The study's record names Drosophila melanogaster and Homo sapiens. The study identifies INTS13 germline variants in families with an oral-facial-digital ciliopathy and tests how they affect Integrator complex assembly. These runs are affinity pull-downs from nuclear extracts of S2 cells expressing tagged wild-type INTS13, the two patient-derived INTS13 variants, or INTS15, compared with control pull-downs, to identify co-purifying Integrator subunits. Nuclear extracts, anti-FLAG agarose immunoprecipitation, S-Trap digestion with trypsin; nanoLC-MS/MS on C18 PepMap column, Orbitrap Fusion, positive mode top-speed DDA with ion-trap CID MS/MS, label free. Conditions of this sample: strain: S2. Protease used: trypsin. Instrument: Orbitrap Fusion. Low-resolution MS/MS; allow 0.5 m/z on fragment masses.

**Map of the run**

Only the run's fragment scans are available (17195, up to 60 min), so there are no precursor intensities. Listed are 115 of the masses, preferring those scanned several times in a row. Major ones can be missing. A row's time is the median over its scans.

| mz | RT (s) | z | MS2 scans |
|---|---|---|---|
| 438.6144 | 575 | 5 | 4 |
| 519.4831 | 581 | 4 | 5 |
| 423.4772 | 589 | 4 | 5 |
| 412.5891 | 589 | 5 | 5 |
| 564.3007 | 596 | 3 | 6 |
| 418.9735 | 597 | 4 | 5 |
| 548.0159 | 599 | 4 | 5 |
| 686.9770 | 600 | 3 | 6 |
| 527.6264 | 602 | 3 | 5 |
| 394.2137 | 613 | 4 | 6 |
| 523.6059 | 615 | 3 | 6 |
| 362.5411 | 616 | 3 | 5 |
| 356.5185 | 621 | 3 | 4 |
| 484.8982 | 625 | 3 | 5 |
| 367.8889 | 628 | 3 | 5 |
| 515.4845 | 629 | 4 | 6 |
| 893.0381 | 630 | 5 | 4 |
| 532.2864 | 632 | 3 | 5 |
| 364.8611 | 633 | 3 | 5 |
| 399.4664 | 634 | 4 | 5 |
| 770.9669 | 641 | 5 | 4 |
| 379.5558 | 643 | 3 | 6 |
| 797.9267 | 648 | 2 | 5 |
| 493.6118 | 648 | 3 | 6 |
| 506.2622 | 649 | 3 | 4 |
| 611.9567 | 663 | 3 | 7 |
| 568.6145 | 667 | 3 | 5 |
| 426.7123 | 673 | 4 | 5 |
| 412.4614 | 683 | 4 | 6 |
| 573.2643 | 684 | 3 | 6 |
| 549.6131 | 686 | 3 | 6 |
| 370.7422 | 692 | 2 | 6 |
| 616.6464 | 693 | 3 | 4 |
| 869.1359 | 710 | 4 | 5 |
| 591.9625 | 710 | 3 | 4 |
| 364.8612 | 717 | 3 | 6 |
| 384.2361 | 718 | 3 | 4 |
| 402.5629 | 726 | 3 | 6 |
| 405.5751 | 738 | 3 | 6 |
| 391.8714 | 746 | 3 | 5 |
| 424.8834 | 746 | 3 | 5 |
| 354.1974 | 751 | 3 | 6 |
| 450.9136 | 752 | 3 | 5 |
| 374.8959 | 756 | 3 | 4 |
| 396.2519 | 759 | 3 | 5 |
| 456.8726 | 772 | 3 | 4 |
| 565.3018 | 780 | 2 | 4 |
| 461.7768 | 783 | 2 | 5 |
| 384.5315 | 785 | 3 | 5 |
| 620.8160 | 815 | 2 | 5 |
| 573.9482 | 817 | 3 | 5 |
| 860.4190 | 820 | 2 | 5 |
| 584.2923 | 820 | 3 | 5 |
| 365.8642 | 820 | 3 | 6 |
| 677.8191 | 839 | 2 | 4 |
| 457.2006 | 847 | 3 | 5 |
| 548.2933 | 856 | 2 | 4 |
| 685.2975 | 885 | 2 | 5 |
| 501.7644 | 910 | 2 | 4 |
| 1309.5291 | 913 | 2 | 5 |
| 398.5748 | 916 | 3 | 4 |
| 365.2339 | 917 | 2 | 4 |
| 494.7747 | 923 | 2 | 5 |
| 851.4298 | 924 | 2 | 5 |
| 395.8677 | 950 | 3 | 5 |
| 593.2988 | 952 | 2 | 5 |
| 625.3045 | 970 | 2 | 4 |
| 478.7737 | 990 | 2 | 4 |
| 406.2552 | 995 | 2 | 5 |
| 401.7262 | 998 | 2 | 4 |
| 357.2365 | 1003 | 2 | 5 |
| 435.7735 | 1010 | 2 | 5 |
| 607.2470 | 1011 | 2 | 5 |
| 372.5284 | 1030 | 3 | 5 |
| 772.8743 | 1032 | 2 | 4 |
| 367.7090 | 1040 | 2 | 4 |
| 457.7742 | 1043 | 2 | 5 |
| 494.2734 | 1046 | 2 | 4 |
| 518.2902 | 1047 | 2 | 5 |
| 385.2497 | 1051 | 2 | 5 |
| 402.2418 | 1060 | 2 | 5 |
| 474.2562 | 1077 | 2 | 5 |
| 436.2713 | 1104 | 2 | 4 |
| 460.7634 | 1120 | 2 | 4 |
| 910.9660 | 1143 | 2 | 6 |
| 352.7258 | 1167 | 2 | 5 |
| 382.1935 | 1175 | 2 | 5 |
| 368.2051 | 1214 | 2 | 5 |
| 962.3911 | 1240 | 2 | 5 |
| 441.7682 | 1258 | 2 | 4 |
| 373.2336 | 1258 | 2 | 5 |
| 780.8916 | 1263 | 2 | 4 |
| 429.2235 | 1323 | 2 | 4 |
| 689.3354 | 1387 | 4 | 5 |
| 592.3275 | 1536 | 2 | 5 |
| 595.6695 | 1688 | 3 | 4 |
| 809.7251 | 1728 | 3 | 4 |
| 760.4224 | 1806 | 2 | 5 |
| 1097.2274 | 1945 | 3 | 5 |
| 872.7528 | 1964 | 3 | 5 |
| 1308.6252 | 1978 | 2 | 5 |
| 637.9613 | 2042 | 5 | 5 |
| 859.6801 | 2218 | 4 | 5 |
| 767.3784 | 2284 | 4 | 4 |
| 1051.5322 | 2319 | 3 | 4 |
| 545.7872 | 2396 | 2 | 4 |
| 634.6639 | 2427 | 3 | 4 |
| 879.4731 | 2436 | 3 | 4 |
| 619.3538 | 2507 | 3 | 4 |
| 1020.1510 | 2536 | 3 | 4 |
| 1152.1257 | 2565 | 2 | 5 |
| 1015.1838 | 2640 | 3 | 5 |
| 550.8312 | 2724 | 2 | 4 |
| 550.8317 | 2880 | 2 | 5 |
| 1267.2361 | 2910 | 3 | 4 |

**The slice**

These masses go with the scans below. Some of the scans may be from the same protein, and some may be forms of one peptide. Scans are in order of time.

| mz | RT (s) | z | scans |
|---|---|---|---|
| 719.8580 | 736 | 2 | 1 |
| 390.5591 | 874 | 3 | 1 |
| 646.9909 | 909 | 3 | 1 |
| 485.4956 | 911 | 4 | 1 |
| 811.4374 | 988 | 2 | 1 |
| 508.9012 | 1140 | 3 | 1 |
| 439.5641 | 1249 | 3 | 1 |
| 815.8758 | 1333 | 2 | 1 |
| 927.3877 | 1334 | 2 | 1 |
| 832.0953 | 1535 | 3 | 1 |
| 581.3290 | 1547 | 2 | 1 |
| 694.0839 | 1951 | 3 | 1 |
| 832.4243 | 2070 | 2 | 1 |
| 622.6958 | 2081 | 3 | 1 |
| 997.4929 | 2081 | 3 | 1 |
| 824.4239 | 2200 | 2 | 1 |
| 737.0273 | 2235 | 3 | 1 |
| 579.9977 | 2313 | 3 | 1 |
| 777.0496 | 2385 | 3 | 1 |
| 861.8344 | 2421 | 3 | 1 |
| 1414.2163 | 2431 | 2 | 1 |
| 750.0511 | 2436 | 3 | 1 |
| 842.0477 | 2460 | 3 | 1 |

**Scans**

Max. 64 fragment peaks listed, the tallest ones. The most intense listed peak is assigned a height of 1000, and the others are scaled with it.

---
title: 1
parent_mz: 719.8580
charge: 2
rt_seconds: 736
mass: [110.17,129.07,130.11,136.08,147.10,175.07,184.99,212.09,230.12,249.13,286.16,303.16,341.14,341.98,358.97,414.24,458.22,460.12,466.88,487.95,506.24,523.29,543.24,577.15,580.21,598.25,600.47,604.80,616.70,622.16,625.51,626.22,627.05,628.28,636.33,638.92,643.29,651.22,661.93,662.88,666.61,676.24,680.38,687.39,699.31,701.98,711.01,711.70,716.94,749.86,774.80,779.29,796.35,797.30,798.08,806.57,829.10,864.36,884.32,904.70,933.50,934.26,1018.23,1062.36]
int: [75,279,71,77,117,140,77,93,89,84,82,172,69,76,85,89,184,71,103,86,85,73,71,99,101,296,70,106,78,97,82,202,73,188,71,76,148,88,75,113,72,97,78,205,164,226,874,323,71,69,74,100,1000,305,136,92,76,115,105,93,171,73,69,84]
Ion assignments: 175.07 = y1 +R, 303.16 = y2 +Q, 628.28 = y5 +PVE, 699.31 = y6 +A, 796.35 = y7 +P, 933.50 = y8 +H, 1062.36 = y9 +E, 230.12 = b2 +QT, 506.24 = b4 +FE, 643.29 = b5 +H, 286.16 = y2-NH3, 414.24 = y3-H2O, 341.14 = y6-H2O^2, 212.09 = b2-H2O, 626.22 = b5-NH3, 711.01 = prec-H2O^2, 711.70 = prec-NH3^2, 110.17 = H immonium, 627.05 = b5-NH3 M+1, 797.30 = y7 M+1
What it could be:
#1 QTFEHPAPVEQR [99%]

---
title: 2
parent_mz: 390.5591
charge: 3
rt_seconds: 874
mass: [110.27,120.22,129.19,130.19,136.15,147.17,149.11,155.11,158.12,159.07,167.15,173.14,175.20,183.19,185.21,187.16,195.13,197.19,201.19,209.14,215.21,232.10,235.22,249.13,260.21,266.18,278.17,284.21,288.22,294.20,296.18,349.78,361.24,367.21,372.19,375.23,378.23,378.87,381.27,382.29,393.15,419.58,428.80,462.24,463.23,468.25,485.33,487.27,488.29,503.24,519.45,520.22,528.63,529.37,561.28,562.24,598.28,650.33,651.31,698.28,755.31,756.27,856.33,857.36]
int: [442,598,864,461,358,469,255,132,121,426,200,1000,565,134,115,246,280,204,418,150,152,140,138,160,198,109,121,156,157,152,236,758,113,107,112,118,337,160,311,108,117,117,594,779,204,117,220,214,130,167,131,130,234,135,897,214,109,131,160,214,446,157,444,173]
Ion assignments: 175.20 = y1 +R, 375.23 = y3 +TV, 462.24 = y4 +S, 561.28 = y5 +V, 698.28 = y6 +H, 349.78 = y6^2, 755.31 = y7 +G, 378.23 = y7^2, 856.33 = y8 +T, 428.80 = y8^2, 485.33 = y9^2 +L, 528.63 = y10^2 +S, 201.19 = b2 +LS, 173.14 = a2, 296.18 = b3-H2O or b6-H2O^2, 110.27 = H immonium, 463.23 = y4 M+1, 562.24 = y5 M+1, 756.27 = y7 M+1, 857.36 = y8 M+1
What it could be:
#1 LSLTGHVSTVR [99%]

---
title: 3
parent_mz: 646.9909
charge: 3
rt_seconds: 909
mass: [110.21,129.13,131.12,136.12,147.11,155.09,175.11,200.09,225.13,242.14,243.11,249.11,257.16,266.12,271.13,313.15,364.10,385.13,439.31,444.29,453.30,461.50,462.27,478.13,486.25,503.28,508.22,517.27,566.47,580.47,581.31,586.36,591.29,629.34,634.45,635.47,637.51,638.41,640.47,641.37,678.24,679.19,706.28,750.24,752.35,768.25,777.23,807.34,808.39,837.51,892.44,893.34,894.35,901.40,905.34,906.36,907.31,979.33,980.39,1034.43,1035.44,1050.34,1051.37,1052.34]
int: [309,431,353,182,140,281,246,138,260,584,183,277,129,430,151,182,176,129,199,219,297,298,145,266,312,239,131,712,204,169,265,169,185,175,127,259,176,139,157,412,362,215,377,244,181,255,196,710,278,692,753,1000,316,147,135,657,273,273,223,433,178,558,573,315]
Ion assignments: 175.11 = y1 +R, 486.25 = y4 +PTL, 706.28 = y6 +GY, 807.34 = y7 +T, 906.36 = y8 +V, 1034.43 = y9 +Q, 586.36 = y10^2 +H, 752.35 = y13^2 +C(cam)AT, 837.51 = y15^2 +GL, 901.40 = y16^2 +Q, 266.12 = b2 +HQ, 768.25 = b7, 905.34 = b8 +H, 453.30 = b8^2, 517.27 = b9^2 +Q, 271.13 = y2-NH3, 750.24 = b7-H2O, 444.29 = b8-H2O^2, 508.22 = b9-H2O^2, 136.12 = Y immonium, 808.39 = y7 M+1, 907.31 = y8 M+1, 1035.44 = y9 M+1
What it could be:
#1 HQGLC(cam)ATHQVTGYPTLR [99%]

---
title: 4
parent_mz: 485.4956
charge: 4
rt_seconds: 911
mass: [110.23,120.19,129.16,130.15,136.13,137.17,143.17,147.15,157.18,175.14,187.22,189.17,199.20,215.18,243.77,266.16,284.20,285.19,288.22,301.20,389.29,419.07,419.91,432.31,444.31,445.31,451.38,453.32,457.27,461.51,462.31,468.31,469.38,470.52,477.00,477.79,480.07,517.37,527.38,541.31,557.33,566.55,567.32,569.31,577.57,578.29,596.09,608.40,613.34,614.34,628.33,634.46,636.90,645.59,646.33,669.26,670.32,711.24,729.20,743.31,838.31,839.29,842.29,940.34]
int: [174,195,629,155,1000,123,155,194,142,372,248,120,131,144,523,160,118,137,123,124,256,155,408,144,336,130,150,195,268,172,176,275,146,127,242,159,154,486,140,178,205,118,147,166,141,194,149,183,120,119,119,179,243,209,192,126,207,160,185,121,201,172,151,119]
The same neutral mass as scan 3, at another charge and at about the same time. Shared peaks include scan 3's b2, b8^2, b9^2 and y1.
Ion assignments: 175.14 = y1 +R, 288.22 = y2 +L, 389.29 = y3 +T, 243.77 = y4^2 +P, 266.16 = b2 +HQ, 453.32 = b8^2, 517.37 = b9^2 +Q, 468.31 = y4-H2O, 578.29 = b5-H2O, 444.31 = b8-H2O^2, 636.90 = y11^2 or b12-H2O^2, 136.13 = Y immonium
What it could be:
#1 HQGLC(cam)ATHQVTGYPTLR [99%]

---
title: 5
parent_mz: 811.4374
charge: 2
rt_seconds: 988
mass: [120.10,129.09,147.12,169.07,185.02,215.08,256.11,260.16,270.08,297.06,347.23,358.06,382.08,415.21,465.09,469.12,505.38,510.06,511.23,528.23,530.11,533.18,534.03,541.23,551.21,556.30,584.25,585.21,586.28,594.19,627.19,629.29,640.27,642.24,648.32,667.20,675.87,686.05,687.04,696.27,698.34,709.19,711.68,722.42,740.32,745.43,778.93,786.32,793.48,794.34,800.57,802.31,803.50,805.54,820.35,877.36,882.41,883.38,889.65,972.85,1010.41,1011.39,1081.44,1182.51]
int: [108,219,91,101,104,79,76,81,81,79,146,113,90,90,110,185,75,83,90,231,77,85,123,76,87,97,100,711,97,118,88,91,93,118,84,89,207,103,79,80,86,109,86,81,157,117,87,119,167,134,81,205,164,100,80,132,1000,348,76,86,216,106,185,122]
Ion assignments: 585.21 = y6, 882.41 = y9 +PVT, 1010.41 = y10 +Q, 1081.44 = y11 +A, 1182.51 = y12 +T, 627.19 = y13^2 +A, 675.87 = y14^2 +P, 185.02 = b2 +LA, 541.23 = b6, 740.32 = b8 +AQ, 215.08 = y2-NH3, 594.19 = b7-H2O, 820.35 = b9-NH3, 584.25 = a7, 802.31 = prec-H2O^2, 586.28 = y6 M+1, 883.38 = y9 M+1, 1011.39 = y10 M+1
What it could be:
#1 LASPATAQPVTPNAAGR [99%]

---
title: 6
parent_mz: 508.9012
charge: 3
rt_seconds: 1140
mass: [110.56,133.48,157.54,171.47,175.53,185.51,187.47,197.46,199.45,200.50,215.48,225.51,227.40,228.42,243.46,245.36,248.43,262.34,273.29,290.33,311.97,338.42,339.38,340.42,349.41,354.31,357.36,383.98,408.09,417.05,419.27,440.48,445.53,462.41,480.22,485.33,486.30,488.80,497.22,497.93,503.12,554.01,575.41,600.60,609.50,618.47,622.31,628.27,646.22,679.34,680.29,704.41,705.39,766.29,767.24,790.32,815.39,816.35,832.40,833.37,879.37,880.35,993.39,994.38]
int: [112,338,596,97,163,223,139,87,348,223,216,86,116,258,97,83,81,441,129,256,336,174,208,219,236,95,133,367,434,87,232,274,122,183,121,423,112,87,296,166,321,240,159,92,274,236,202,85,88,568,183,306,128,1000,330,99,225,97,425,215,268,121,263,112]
Ion assignments: 485.33 = y3 +FYR, 622.31 = y4 +H, 311.97 = y4^2, 679.34 = y5 +G, 340.42 = y5^2, 766.29 = y6 +S, 383.98 = y6^2, 879.37 = y7 +L, 440.48 = y7^2, 993.39 = y8 +N, 497.22 = y8^2, 554.01 = y9^2 +L, 618.47 = y10^2 +E, 419.27 = b3 +C(cam)EE, 646.22 = b5 +LN, 628.27 = b5-H2O, 503.12 = prec-H2O^3, 486.30 = y3 M+1, 680.29 = y5 M+1, 767.24 = y6 M+1, 880.35 = y7 M+1, 994.38 = y8 M+1
What it could be:
#1 C(cam)EELNLSGHFYR [99%]

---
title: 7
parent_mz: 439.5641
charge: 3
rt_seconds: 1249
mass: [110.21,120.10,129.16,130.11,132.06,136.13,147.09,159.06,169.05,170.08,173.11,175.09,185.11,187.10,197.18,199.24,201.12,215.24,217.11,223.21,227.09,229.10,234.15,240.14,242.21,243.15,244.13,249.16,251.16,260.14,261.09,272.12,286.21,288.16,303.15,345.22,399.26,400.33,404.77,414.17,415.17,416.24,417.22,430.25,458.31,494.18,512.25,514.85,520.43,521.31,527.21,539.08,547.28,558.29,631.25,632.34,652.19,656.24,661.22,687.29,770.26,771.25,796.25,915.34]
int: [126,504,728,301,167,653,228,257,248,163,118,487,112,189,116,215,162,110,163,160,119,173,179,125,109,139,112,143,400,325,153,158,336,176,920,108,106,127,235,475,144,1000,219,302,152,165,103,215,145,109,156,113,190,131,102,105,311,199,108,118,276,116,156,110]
Ion assignments: 175.09 = y1 +R, 303.15 = y2 +Q, 416.24 = y3 +L, 547.28 = y4 +M, 414.17 = b3 +YIH, 527.21 = b4 +L, 656.24 = b5 +E, 770.26 = b6 +N, 249.16 = a2, 136.13 = Y immonium, 415.17 = b3 M+1, 417.22 = y3 M+1, 771.25 = b6 M+1
What it could be:
#1 YIHLENMLQR [90%]

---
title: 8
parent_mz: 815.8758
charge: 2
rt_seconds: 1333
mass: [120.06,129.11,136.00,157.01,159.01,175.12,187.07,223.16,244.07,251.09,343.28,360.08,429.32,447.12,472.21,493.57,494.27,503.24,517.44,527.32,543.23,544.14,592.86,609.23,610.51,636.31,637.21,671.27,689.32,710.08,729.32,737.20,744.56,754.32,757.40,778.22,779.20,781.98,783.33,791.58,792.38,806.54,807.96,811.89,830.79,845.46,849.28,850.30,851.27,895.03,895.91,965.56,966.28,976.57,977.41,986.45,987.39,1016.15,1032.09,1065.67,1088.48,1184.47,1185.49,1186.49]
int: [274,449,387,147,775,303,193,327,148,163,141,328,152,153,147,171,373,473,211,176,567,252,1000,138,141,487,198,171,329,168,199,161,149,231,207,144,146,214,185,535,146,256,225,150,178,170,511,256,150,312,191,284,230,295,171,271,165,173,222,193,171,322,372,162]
Ion assignments: 175.12 = y1 +R, 503.24 = y4 +TVQ, 689.32 = y6 +SV, 849.28 = y7 +C(cam), 986.45 = y8 +H, 1184.47 = y10 +PT, 592.86 = y10^2, 636.31 = y11^2 +S, 729.32 = y12^2 +W, 360.08 = b2 +(ac)-MW, 447.12 = b3 +S, 544.14 = b4 +P, 157.01 = y1-H2O, 754.32 = a6, 159.01 = W immonium, 850.30 = y7 M+1, 987.39 = y8 M+1
What it could be:
#1 (ac)-MWSPTHC(cam)SVTVQR [99%]

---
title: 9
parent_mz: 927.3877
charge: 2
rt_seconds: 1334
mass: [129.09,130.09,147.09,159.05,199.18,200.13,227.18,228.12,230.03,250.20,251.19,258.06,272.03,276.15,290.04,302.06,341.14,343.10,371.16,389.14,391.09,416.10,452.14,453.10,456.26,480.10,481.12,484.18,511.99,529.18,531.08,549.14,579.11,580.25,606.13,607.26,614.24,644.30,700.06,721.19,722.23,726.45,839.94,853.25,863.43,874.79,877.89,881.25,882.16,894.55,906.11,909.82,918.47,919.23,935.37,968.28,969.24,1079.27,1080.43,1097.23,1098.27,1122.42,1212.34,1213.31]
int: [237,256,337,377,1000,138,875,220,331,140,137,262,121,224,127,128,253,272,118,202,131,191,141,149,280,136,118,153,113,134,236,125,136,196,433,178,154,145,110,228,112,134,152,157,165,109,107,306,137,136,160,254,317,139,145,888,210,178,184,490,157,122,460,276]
Ion assignments: 147.09 = y1 +K, 276.15 = y2 +E, 389.14 = y3 +L, 549.14 = y4 +C(cam), 606.13 = y5 +G, 721.19 = y6 +D, 881.25 = y7 +C(cam), 968.28 = y8 +S, 1097.23 = y9 +E, 1212.34 = y10 +D, 227.18 = b2 +IL, 341.14 = b3 +N, 456.26 = b4 +D, 129.09 = y1-H2O, 130.09 = y1-NH3, 258.06 = y2-H2O, 371.16 = y3-H2O, 531.08 = y4-H2O, 199.18 = a2, 614.24 = a5, 918.47 = prec-H2O^2, 159.05 = W immonium, 607.26 = y5 M+1, 722.23 = y6 M+1, 882.16 = y7 M+1, 969.24 = y8 M+1, 1098.27 = y9 M+1, 1213.31 = y10 M+1
What it could be:
#1 ILNDWDESC(cam)DGC(cam)LEK [99%]

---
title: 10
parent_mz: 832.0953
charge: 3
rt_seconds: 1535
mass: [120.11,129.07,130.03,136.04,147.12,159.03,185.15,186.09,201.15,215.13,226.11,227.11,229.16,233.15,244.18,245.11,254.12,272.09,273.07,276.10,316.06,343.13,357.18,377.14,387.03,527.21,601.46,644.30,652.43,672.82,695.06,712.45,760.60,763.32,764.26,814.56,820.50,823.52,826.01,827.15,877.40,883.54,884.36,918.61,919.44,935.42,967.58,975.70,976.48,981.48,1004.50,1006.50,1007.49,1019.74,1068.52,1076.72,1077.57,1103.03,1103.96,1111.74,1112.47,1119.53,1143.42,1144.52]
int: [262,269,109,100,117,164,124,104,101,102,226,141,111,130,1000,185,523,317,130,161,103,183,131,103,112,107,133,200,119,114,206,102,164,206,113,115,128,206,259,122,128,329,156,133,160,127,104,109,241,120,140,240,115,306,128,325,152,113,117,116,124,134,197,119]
Ion assignments: 147.12 = y1 +K, 244.18 = y2 +P, 357.18 = y3 +I, 935.42 = y8, 1006.50 = y9 +A, 1119.53 = y10 +I, 760.60 = y15^2, 883.54 = y17^2 +DM, 919.44 = y18^2 +A, 976.48 = y19^2 +N, 1019.74 = y20^2 +S, 1076.72 = y21^2 +N, 1112.47 = y22^2 +A, 159.03 = b2 +AS, 272.09 = b3 +L, 343.13 = b4 +A, 129.07 = y1-H2O, 226.11 = y2-H2O, 254.12 = b3-H2O, 527.21 = b6-NH3, 1007.49 = y9 M+1
What it could be:
#1 ASLANSNADMSANGAIASHLQLIPK [99%]

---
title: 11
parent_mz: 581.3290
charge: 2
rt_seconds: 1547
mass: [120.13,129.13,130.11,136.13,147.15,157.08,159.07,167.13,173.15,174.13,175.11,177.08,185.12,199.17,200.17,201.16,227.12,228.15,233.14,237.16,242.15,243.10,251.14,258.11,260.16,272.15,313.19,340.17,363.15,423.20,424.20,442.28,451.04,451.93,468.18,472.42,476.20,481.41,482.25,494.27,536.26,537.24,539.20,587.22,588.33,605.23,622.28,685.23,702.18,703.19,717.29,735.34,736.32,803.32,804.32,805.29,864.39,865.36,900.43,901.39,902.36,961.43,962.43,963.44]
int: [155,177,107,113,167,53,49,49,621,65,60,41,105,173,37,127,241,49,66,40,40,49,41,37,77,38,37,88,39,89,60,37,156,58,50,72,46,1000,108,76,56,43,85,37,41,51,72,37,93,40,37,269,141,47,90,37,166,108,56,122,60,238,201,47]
Ion assignments: 147.15 = y1 +K, 260.16 = y2 +L, 423.20 = y3 +Y, 494.27 = y4 +A, 622.28 = y5 +Q, 735.34 = y6 +L, 864.39 = y7 +E, 961.43 = y8 +P, 481.41 = y8^2, 201.16 = b2 +SL, 902.36 = b8, 129.13 = y1-H2O, 242.15 = y2-H2O, 243.10 = y2-NH3, 476.20 = y4-H2O, 605.23 = y5-NH3, 173.15 = a2, 136.13 = Y immonium, 736.32 = y6 M+1, 865.36 = y7 M+1
What it could be:
#1 SLPELQAYLK [99%]

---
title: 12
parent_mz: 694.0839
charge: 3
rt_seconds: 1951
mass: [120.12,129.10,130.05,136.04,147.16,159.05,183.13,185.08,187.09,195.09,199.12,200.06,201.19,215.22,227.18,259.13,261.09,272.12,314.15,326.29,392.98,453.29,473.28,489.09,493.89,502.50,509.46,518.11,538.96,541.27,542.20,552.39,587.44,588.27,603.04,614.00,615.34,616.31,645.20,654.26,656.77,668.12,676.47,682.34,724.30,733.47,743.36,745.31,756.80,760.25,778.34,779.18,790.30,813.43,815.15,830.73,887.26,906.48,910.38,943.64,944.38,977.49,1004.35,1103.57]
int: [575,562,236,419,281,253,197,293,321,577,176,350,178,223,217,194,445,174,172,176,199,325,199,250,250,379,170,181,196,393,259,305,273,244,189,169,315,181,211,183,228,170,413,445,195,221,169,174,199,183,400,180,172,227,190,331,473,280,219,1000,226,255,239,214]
Ion assignments: 147.16 = y1 +K, 261.09 = y3 +GG, 615.34 = y6 +LLQ, 778.34 = y7 +Y, 906.48 = y8 +K, 977.49 = y9 +A, 538.96 = y10^2 +V, 830.73 = y16^2, 887.26 = y17^2 +L, 943.64 = y18^2 +L, 195.09 = b2 +GH, 453.29 = b9^2, 1103.57 = b11 +VV, 552.39 = b11^2, 733.47 = b14^2 +AKY, 910.38 = b17^2 +LLQ, 129.10 = y1-H2O, 187.09 = y2-NH3, 493.89 = b10-H2O^2, 724.30 = y14^2 or b14-H2O^2, 136.04 = Y immonium, 779.18 = y7 M+1
What it could be:
#1 GHLLGRLASVVAKYLLQGGK [99%]

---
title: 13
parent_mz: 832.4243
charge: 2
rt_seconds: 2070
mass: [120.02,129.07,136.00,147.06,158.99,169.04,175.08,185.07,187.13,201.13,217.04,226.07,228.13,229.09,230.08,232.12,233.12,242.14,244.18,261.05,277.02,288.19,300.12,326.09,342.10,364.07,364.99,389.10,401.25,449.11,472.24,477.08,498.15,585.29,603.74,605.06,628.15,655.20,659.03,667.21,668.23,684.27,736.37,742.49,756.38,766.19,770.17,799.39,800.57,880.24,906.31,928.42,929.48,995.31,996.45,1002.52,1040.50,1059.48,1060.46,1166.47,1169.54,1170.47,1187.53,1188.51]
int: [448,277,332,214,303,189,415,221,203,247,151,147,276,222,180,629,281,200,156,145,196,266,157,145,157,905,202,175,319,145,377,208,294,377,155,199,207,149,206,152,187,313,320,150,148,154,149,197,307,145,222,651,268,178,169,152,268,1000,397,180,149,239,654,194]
Ion assignments: 175.08 = y1 +R, 288.19 = y2 +I, 401.25 = y3 +L, 472.24 = y4 +A, 585.29 = y5 +L, 684.27 = y6 +V, 799.39 = y7 +D, 928.42 = y8 +E, 1059.48 = y9 +M, 1187.53 = y10 +Q, 217.04 = b2 +SE, 364.07 = b3 +M(ox), 477.08 = b4 +I, 605.06 = b5 +Q, 736.37 = b6 +M, 1169.54 = y10-H2O, 449.11 = a4, 364.99 = b3 M+1, 929.48 = y8 M+1, 1060.46 = y9 M+1, 1188.51 = y10 M+1
What it could be:
#1 SEM(ox)IQMEDVLALIR [99%]

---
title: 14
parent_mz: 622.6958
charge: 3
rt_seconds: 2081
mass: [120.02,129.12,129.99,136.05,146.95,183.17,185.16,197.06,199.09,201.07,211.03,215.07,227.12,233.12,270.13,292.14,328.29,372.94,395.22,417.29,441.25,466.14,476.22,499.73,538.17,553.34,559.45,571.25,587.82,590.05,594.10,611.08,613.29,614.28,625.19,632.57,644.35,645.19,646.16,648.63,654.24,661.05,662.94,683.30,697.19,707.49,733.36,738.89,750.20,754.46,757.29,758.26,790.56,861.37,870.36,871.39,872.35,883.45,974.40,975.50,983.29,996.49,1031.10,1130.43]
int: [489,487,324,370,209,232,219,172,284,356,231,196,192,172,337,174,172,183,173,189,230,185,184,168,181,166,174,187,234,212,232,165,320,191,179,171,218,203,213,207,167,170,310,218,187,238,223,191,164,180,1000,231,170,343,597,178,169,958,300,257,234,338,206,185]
Ion assignments: 146.95 = y1 +K, 395.22 = y3 +TF, 466.14 = y4 +A, 594.10 = y5 +Q, 757.29 = y6 +Y, 870.36 = y7 +I, 648.63 = y11^2, 683.30 = b6, 754.46 = b7 +A, 883.45 = b8 +E, 996.49 = b9 +I, 120.02 = F immonium, 136.05 = Y immonium, 758.26 = y6 M+1, 871.39 = y7 M+1
What it could be:
#1 KLITNIAEIIYQATFK [99%]

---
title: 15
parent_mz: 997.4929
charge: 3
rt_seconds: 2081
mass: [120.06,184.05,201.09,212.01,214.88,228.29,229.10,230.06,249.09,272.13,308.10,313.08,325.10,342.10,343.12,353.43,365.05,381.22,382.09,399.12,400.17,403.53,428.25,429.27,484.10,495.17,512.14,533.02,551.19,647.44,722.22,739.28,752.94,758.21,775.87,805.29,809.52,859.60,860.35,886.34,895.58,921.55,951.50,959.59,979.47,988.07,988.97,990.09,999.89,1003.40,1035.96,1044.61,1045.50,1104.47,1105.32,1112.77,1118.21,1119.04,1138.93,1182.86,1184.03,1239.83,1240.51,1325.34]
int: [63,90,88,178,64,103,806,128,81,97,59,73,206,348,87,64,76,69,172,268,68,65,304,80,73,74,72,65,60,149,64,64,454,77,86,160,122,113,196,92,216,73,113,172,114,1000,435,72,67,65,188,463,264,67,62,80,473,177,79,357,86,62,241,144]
Ion assignments: 272.13 = y2 +PR, 428.25 = y3 +R, 805.29 = y6 +VYD, 752.94 = y12^2, 809.52 = y13^2 +L, 860.35 = y14^2 +T, 895.58 = y15^2 +A, 959.59 = y16^2 +Q, 988.07 = y17^2 +G, 1044.61 = y18^2 +L, 1118.21 = y19^2 +F, 1182.86 = y20^2 +E, 1240.51 = y21^2 +D, 1325.34 = y23^2 +GI, 921.55 = y24^3 +L, 229.10 = b2 +NN, 342.10 = b3 +L, 399.12 = b4 +G, 512.14 = b5 +I, 212.01 = b2-NH3, 325.10 = b3-NH3, 381.22 = b4-H2O, 382.09 = b4-NH3, 495.17 = b5-NH3, 739.28 = b7-NH3, 201.09 = a2, 886.34 = b8-NH3 or y15-H2O^2, 979.47 = y17-NH3^2 or y17-H2O^2, 120.06 = F immonium, 400.17 = b4 M+1, 429.27 = y3 M+1
What it could be:
#1 NNLGIDEFLGQATLPLNEMDVYDRPR [99%]

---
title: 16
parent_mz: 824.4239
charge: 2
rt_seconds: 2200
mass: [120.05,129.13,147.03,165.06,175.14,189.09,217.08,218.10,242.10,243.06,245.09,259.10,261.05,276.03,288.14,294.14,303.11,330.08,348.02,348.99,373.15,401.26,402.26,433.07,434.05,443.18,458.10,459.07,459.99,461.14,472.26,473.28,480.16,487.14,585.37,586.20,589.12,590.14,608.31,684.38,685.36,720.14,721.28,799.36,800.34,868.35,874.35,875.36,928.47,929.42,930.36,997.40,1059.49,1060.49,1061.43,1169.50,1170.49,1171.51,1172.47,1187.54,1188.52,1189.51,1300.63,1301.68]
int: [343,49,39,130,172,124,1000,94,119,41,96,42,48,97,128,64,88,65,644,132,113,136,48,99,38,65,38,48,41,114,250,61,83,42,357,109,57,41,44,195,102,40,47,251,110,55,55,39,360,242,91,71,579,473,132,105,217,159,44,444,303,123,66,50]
Against scan 13, this peptide measures about 16.00 Da lighter. Recurring here: that scan's y3, y4, y5, y6, y7, y8, y9 and y10. Shifted by that mass: that scan's b3 to 348.02, b4 to 461.14, b5 to 589.12, b6 to 720.14.
Ion assignments: 175.14 = y1 +R, 288.14 = y2 +I, 401.26 = y3 +L, 472.26 = y4 +A, 585.37 = y5 +L, 684.38 = y6 +V, 799.36 = y7 +D, 928.47 = y8 +E, 1059.49 = y9 +M, 1187.54 = y10 +Q, 1300.63 = y11 +I, 217.08 = b2 +SE, 348.02 = b3 +M, 461.14 = b4 +I, 589.12 = b5 +Q, 720.14 = b6 +M, 1169.50 = y10-H2O, 1170.49 = y10-NH3, 330.08 = b3-H2O, 443.18 = b4-H2O, 189.09 = a2, 433.07 = a4, 402.26 = y3 M+1, 473.28 = y4 M+1, 586.20 = y5 M+1, 685.36 = y6 M+1, 800.34 = y7 M+1, 929.42 = y8 M+1, 1060.49 = y9 M+1, 1171.51 = y10-NH3 M+1, 1188.52 = y10 M+1, 1301.68 = y11 M+1
What it could be:
#1 SEMIQMEDVLALIR [99%]

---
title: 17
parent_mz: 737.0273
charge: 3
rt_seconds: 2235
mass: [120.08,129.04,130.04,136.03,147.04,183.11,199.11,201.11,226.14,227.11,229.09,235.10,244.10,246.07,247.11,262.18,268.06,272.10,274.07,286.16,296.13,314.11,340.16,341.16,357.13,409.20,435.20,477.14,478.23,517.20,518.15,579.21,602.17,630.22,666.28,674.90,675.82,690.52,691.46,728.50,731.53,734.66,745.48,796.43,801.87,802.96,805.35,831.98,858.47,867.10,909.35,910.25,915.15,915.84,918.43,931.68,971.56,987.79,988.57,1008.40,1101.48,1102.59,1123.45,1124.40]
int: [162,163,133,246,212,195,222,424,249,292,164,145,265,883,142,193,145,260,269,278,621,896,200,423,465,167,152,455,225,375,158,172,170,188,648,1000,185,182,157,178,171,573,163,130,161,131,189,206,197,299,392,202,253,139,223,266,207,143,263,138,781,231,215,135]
Ion assignments: 147.04 = y1 +K, 262.18 = y2 +D, 409.20 = y3 +F, 579.21 = y5 +GL, 666.28 = y6 +S, 909.35 = y8 +NE, 1008.40 = y9 +V, 1123.45 = y10 +D, 674.90 = y12^2 +PQ, 731.53 = y13^2 +L, 867.10 = y16^2 +VGD, 201.11 = b2 +(ac)-AS, 314.11 = b3 +L, 477.14 = b4 +Y, 129.04 = y1-H2O, 244.10 = y2-H2O, 183.11 = b2-H2O, 296.13 = b3-H2O, 286.16 = a3, 120.08 = F immonium, 136.03 = Y immonium, 910.25 = y8 M+1, 1124.40 = y10 M+1
What it could be:
#1 (ac)-ASLYVGDLPQDVNESGLFDK [99%]

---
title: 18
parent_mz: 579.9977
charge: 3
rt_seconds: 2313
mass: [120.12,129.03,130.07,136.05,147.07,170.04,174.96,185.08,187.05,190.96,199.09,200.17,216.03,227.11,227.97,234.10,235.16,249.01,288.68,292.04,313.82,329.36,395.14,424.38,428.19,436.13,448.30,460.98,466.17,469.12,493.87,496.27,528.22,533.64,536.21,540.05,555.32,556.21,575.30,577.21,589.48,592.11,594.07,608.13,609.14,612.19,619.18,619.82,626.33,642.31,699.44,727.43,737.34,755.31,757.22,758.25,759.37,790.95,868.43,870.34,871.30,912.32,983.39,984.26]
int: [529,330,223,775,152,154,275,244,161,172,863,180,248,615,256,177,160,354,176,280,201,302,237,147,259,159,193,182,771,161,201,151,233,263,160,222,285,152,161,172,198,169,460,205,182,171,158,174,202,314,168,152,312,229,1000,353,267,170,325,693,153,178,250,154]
Compared with scan 14, this peptide measures about 128.09 Da lighter. The peaks in common include scan 14's y1, y3, y4, y5, y6 and y7. Moved by the same mass: that scan's b6 to 555.32 (b5 here), b7 to 626.33 (b6 here), b8 to 755.31 (b7 here), b9 to 868.43 (b8 here).
Ion assignments: 147.07 = y1 +K, 395.14 = y3 +TF, 466.17 = y4 +A, 594.07 = y5 +Q, 757.22 = y6 +Y, 870.34 = y7 +I, 436.13 = y7^2, 983.39 = y8 +I, 227.11 = b2 +LI, 555.32 = b5 +TNI, 626.33 = b6 +A, 755.31 = b7 +E, 868.43 = b8 +I, 129.03 = y1-H2O, 577.21 = y5-NH3, 737.34 = b7-H2O, 199.09 = a2, 120.12 = F immonium, 136.05 = Y immonium, 758.25 = y6 M+1, 871.30 = y7 M+1, 984.26 = y8 M+1
What it could be:
#1 LITNIAEIIYQATFK [99%]

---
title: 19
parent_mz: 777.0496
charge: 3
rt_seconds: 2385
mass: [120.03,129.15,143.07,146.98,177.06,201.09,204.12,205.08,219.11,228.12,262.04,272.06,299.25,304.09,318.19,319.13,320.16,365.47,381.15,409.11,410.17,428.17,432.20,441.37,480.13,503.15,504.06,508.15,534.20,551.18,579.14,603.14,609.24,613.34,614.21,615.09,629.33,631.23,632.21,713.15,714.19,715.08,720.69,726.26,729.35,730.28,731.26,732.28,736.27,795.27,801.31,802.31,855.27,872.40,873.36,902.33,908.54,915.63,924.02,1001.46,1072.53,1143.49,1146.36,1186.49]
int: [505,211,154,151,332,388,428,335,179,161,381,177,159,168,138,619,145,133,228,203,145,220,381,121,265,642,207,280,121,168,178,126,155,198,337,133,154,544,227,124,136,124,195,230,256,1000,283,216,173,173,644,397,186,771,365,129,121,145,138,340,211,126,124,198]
Ion assignments: 146.98 = y1 +K, 204.12 = y2 +G, 319.13 = y3 +N(deam), 432.20 = y4 +L, 503.15 = y5 +A, 631.23 = y6 +Q, 730.28 = y7 +V, 801.31 = y8 +A, 872.40 = y9 +A, 1001.46 = y10 +E, 1072.53 = y11 +A, 1143.49 = y12 +A, 262.04 = b3 +GFG, 409.11 = b4 +F, 508.15 = b5 +V, 579.14 = b6 +A, 726.26 = b7 +F, 855.27 = b8 +E, 1186.49 = b11 +TTE, 629.33 = b12^2 +A, 613.34 = y6-H2O, 614.21 = y6-NH3, 902.33 = y18-H2O^2, 177.06 = a2, 381.15 = a4, 551.18 = a6, 120.03 = F immonium, 504.06 = y5 M+1, 615.09 = y6-NH3 M+1, 632.21 = y6 M+1, 731.26 = y7 M+1, 873.36 = y9 M+1
What it could be:
#1 GFGFVAFETTEAAEAAVQALN(deam)GK [98%]

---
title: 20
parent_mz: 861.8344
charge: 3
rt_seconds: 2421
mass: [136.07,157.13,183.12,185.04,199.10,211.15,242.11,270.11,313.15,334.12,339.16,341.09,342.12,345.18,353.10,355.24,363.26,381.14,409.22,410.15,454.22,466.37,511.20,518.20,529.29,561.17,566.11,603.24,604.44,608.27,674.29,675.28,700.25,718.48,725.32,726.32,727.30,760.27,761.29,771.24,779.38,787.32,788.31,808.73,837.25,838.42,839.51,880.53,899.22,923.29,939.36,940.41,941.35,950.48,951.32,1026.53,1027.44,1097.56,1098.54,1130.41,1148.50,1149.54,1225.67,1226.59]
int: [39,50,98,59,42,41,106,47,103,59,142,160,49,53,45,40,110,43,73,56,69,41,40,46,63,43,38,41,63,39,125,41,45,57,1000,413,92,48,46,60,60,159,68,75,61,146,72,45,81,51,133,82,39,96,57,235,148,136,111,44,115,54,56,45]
Ion assignments: 345.18 = y3 +LGR, 529.29 = y5 +AL, 725.32 = y7 +PV, 363.26 = y7^2, 838.42 = y8 +I, 939.36 = y9 +T, 1026.53 = y10 +S, 1097.56 = y11 +A, 1225.67 = y12 +Q, 718.48 = y14^2 +PI, 899.22 = y17^2 +YPT, 185.04 = b2 +AI, 242.11 = b3 +G, 341.09 = b4 +V, 454.22 = b5 +L, 674.29 = b7 +GY, 787.32 = b8 +I, 950.48 = b9 +Y, 1148.50 = b11 +PT, 779.38 = b15^2, 313.15 = a4, 136.07 = Y immonium, 675.28 = b7 M+1, 726.32 = y7 M+1, 788.31 = b8 M+1, 839.51 = y8 M+1, 940.41 = y9 M+1, 951.32 = b9 M+1, 1027.44 = y10 M+1, 1098.54 = y11 M+1, 1149.54 = b11 M+1, 1226.59 = y12 M+1
What it could be:
#1 AIGVLGYIYPTPIQASTIPVALLGR [99%]

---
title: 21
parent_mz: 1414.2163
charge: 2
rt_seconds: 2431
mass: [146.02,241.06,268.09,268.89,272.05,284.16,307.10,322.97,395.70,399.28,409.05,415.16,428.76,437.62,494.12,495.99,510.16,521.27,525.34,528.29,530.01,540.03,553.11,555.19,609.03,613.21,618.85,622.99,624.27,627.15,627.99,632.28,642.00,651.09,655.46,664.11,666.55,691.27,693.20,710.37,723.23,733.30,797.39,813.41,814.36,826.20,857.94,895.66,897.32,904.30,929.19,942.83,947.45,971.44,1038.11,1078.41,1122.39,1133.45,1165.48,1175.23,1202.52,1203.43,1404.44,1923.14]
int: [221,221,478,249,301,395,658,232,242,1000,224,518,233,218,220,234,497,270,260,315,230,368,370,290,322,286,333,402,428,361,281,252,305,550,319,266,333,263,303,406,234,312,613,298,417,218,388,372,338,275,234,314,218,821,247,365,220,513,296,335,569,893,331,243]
Ion assignments: 307.10 = y2 +C(cam)K, 553.11 = y4 +FV, 666.55 = y5 +L, 1202.52 = y10, 399.28 = b4, 528.29 = b5 +E, 797.39 = b8 +IVG, 1122.39 = b11 +DLP, 268.09 = b3-H2O, 510.16 = b5-H2O, 613.21 = a6
What it could be:
#1 ATILEIVGDLPDADMAPPENVLFVC(cam)K [90%]

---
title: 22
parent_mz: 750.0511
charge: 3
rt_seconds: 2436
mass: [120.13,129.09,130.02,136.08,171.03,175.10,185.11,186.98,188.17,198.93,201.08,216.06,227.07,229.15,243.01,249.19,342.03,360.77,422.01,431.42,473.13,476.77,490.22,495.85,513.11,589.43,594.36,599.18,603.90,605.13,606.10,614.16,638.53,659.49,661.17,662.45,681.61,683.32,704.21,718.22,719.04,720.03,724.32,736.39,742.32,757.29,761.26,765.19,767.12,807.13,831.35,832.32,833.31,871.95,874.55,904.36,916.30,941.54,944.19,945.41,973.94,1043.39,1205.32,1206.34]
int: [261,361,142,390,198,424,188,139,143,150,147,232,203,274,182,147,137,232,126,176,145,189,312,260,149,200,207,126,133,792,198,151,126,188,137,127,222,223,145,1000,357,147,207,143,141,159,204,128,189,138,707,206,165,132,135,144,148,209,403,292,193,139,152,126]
Ion assignments: 175.10 = y1 +R, 490.22 = y4 +EAD, 605.13 = y5 +D, 718.22 = y6 +L, 831.35 = y7 +I, 1043.39 = y9 +VL, 216.06 = b2 +NT, 761.26 = b7, 1205.32 = b11, 198.93 = b2-NH3, 594.36 = b11-H2O^2, 944.19 = y8 or b17^2, 120.13 = F immonium, 606.10 = y5 M+1, 719.04 = y6 M+1, 832.32 = y7 M+1, 1206.34 = b11 M+1
What it could be:
#1 NTPSFTLDSIEVLILDEADR [99%]

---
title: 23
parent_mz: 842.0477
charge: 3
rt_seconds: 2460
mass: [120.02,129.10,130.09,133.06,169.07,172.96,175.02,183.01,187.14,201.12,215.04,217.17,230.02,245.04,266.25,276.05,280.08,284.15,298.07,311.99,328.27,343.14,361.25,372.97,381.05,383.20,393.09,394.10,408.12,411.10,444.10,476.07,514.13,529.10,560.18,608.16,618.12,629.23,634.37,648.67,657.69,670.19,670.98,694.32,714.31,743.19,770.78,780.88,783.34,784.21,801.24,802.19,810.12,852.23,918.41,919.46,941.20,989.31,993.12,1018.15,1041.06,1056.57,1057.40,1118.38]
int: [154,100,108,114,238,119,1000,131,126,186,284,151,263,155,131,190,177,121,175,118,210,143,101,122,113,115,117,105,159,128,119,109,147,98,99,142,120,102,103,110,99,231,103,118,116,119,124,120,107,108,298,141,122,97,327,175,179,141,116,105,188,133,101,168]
Ion assignments: 175.02 = y1 +R, 311.99 = y2 +H, 514.13 = y4 +AM, 629.23 = y5 +D, 941.20 = y8 +QAL, 1056.57 = y9 +D, 780.88 = y13^2, 1041.06 = y17^2, 276.05 = b2 +C(cam)D, 372.97 = b3 +P, 444.10 = b4 +A, 670.19 = b6-H2O, 120.02 = F immonium, 1057.40 = y9 M+1
What it could be:
#1 C(cam)DPAPFYLFDEIDQALDAMHR [98%]

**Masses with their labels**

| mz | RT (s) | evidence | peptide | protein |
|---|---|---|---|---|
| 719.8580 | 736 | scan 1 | QTFEHPAPVEQR | sORF |
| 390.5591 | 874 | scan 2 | LSLTGHVSTVR | Tango4 |
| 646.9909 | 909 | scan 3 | HQGLC(cam)ATHQVTGYPTLR | prtp |
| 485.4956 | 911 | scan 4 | HQGLC(cam)ATHQVTGYPTLR | prtp |
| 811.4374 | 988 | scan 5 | LASPATAQPVTPNAAGR | FI13065p (A8JQY9) |
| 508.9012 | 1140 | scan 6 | C(cam)EELNLSGHFYR | RpL13A |
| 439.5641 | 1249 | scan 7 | YIHLENMLQR | - |
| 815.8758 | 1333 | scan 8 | (ac)-MWSPTHC(cam)SVTVQR | Rip11 |
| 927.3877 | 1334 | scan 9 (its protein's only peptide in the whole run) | ILNDWDESC(cam)DGC(cam)LEK | Manf (rests on one peptide) |
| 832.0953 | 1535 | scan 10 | ASLANSNADMSANGAIASHLQLIPK | Tango4 |
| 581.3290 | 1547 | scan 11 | SLPELQAYLK | prtp |
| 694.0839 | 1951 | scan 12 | GHLLGRLASVVAKYLLQGGK | RpL13A |
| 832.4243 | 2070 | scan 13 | SEM(ox)IQMEDVLALIR | Bre1 |
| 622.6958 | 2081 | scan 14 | KLITNIAEIIYQATFK | CG7065 |
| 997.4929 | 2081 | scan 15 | NNLGIDEFLGQATLPLNEMDVYDRPR | Rip11 |
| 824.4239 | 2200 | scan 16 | SEMIQMEDVLALIR | Bre1 |
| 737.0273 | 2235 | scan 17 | (ac)-ASLYVGDLPQDVNESGLFDK | pAbp |
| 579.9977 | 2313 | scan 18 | LITNIAEIIYQATFK | CG7065 |
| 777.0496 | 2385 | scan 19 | GFGFVAFETTEAAEAAVQALN(deam)GK | pAbp |
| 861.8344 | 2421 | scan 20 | AIGVLGYIYPTPIQASTIPVALLGR | Rs1 |
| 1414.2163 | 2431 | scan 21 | ATILEIVGDLPDADMAPPENVLFVC(cam)K | Ppil4 |
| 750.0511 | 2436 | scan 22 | NTPSFTLDSIEVLILDEADR | Rs1 |
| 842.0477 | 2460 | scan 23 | C(cam)DPAPFYLFDEIDQALDAMHR | SMC3 |

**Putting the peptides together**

- Scans 2 and 10: 2 peptides of Pleiotropic regulator 1 (Tango4, Q9VYQ9). These scans cover residues 124-148 and 208-218 of its 482 residues.
- Scans 3, 4 and 11: 2 peptides of Thioredoxin domain-containing protein 5 homolog (prtp, Q9VYV3). These scans cover residues 99-115 and 399-408 of its 416 residues.
- Scans 6 and 12: 2 peptides of Large ribosomal subunit protein uL13 (RpL13A, Q9VNE9). These scans cover residues 15-34 and 40-51 of its 205 residues.
- Scans 8 and 15: 2 peptides of Rab11 interacting protein, isoform A (Rip11, Q9VWS3). These scans cover residues 1-13 and 78-103 of its 832 residues.
- Scans 14 and 18: 2 peptides of Uncharacterized protein CG7065 (CG7065, Q7YZA2). These scans cover residues 678-693 of its 1231 residues.
- Scans 17 and 19: 2 peptides of Polyadenylate-binding protein (pAbp, P21187). These scans cover residues 2-21 and 224-246 of its 634 residues.
- Scans 20 and 22: 2 peptides of RNA helicase (Rs1, Q7JQN4). These scans cover residues 171-195 and 296-315 of its 782 residues.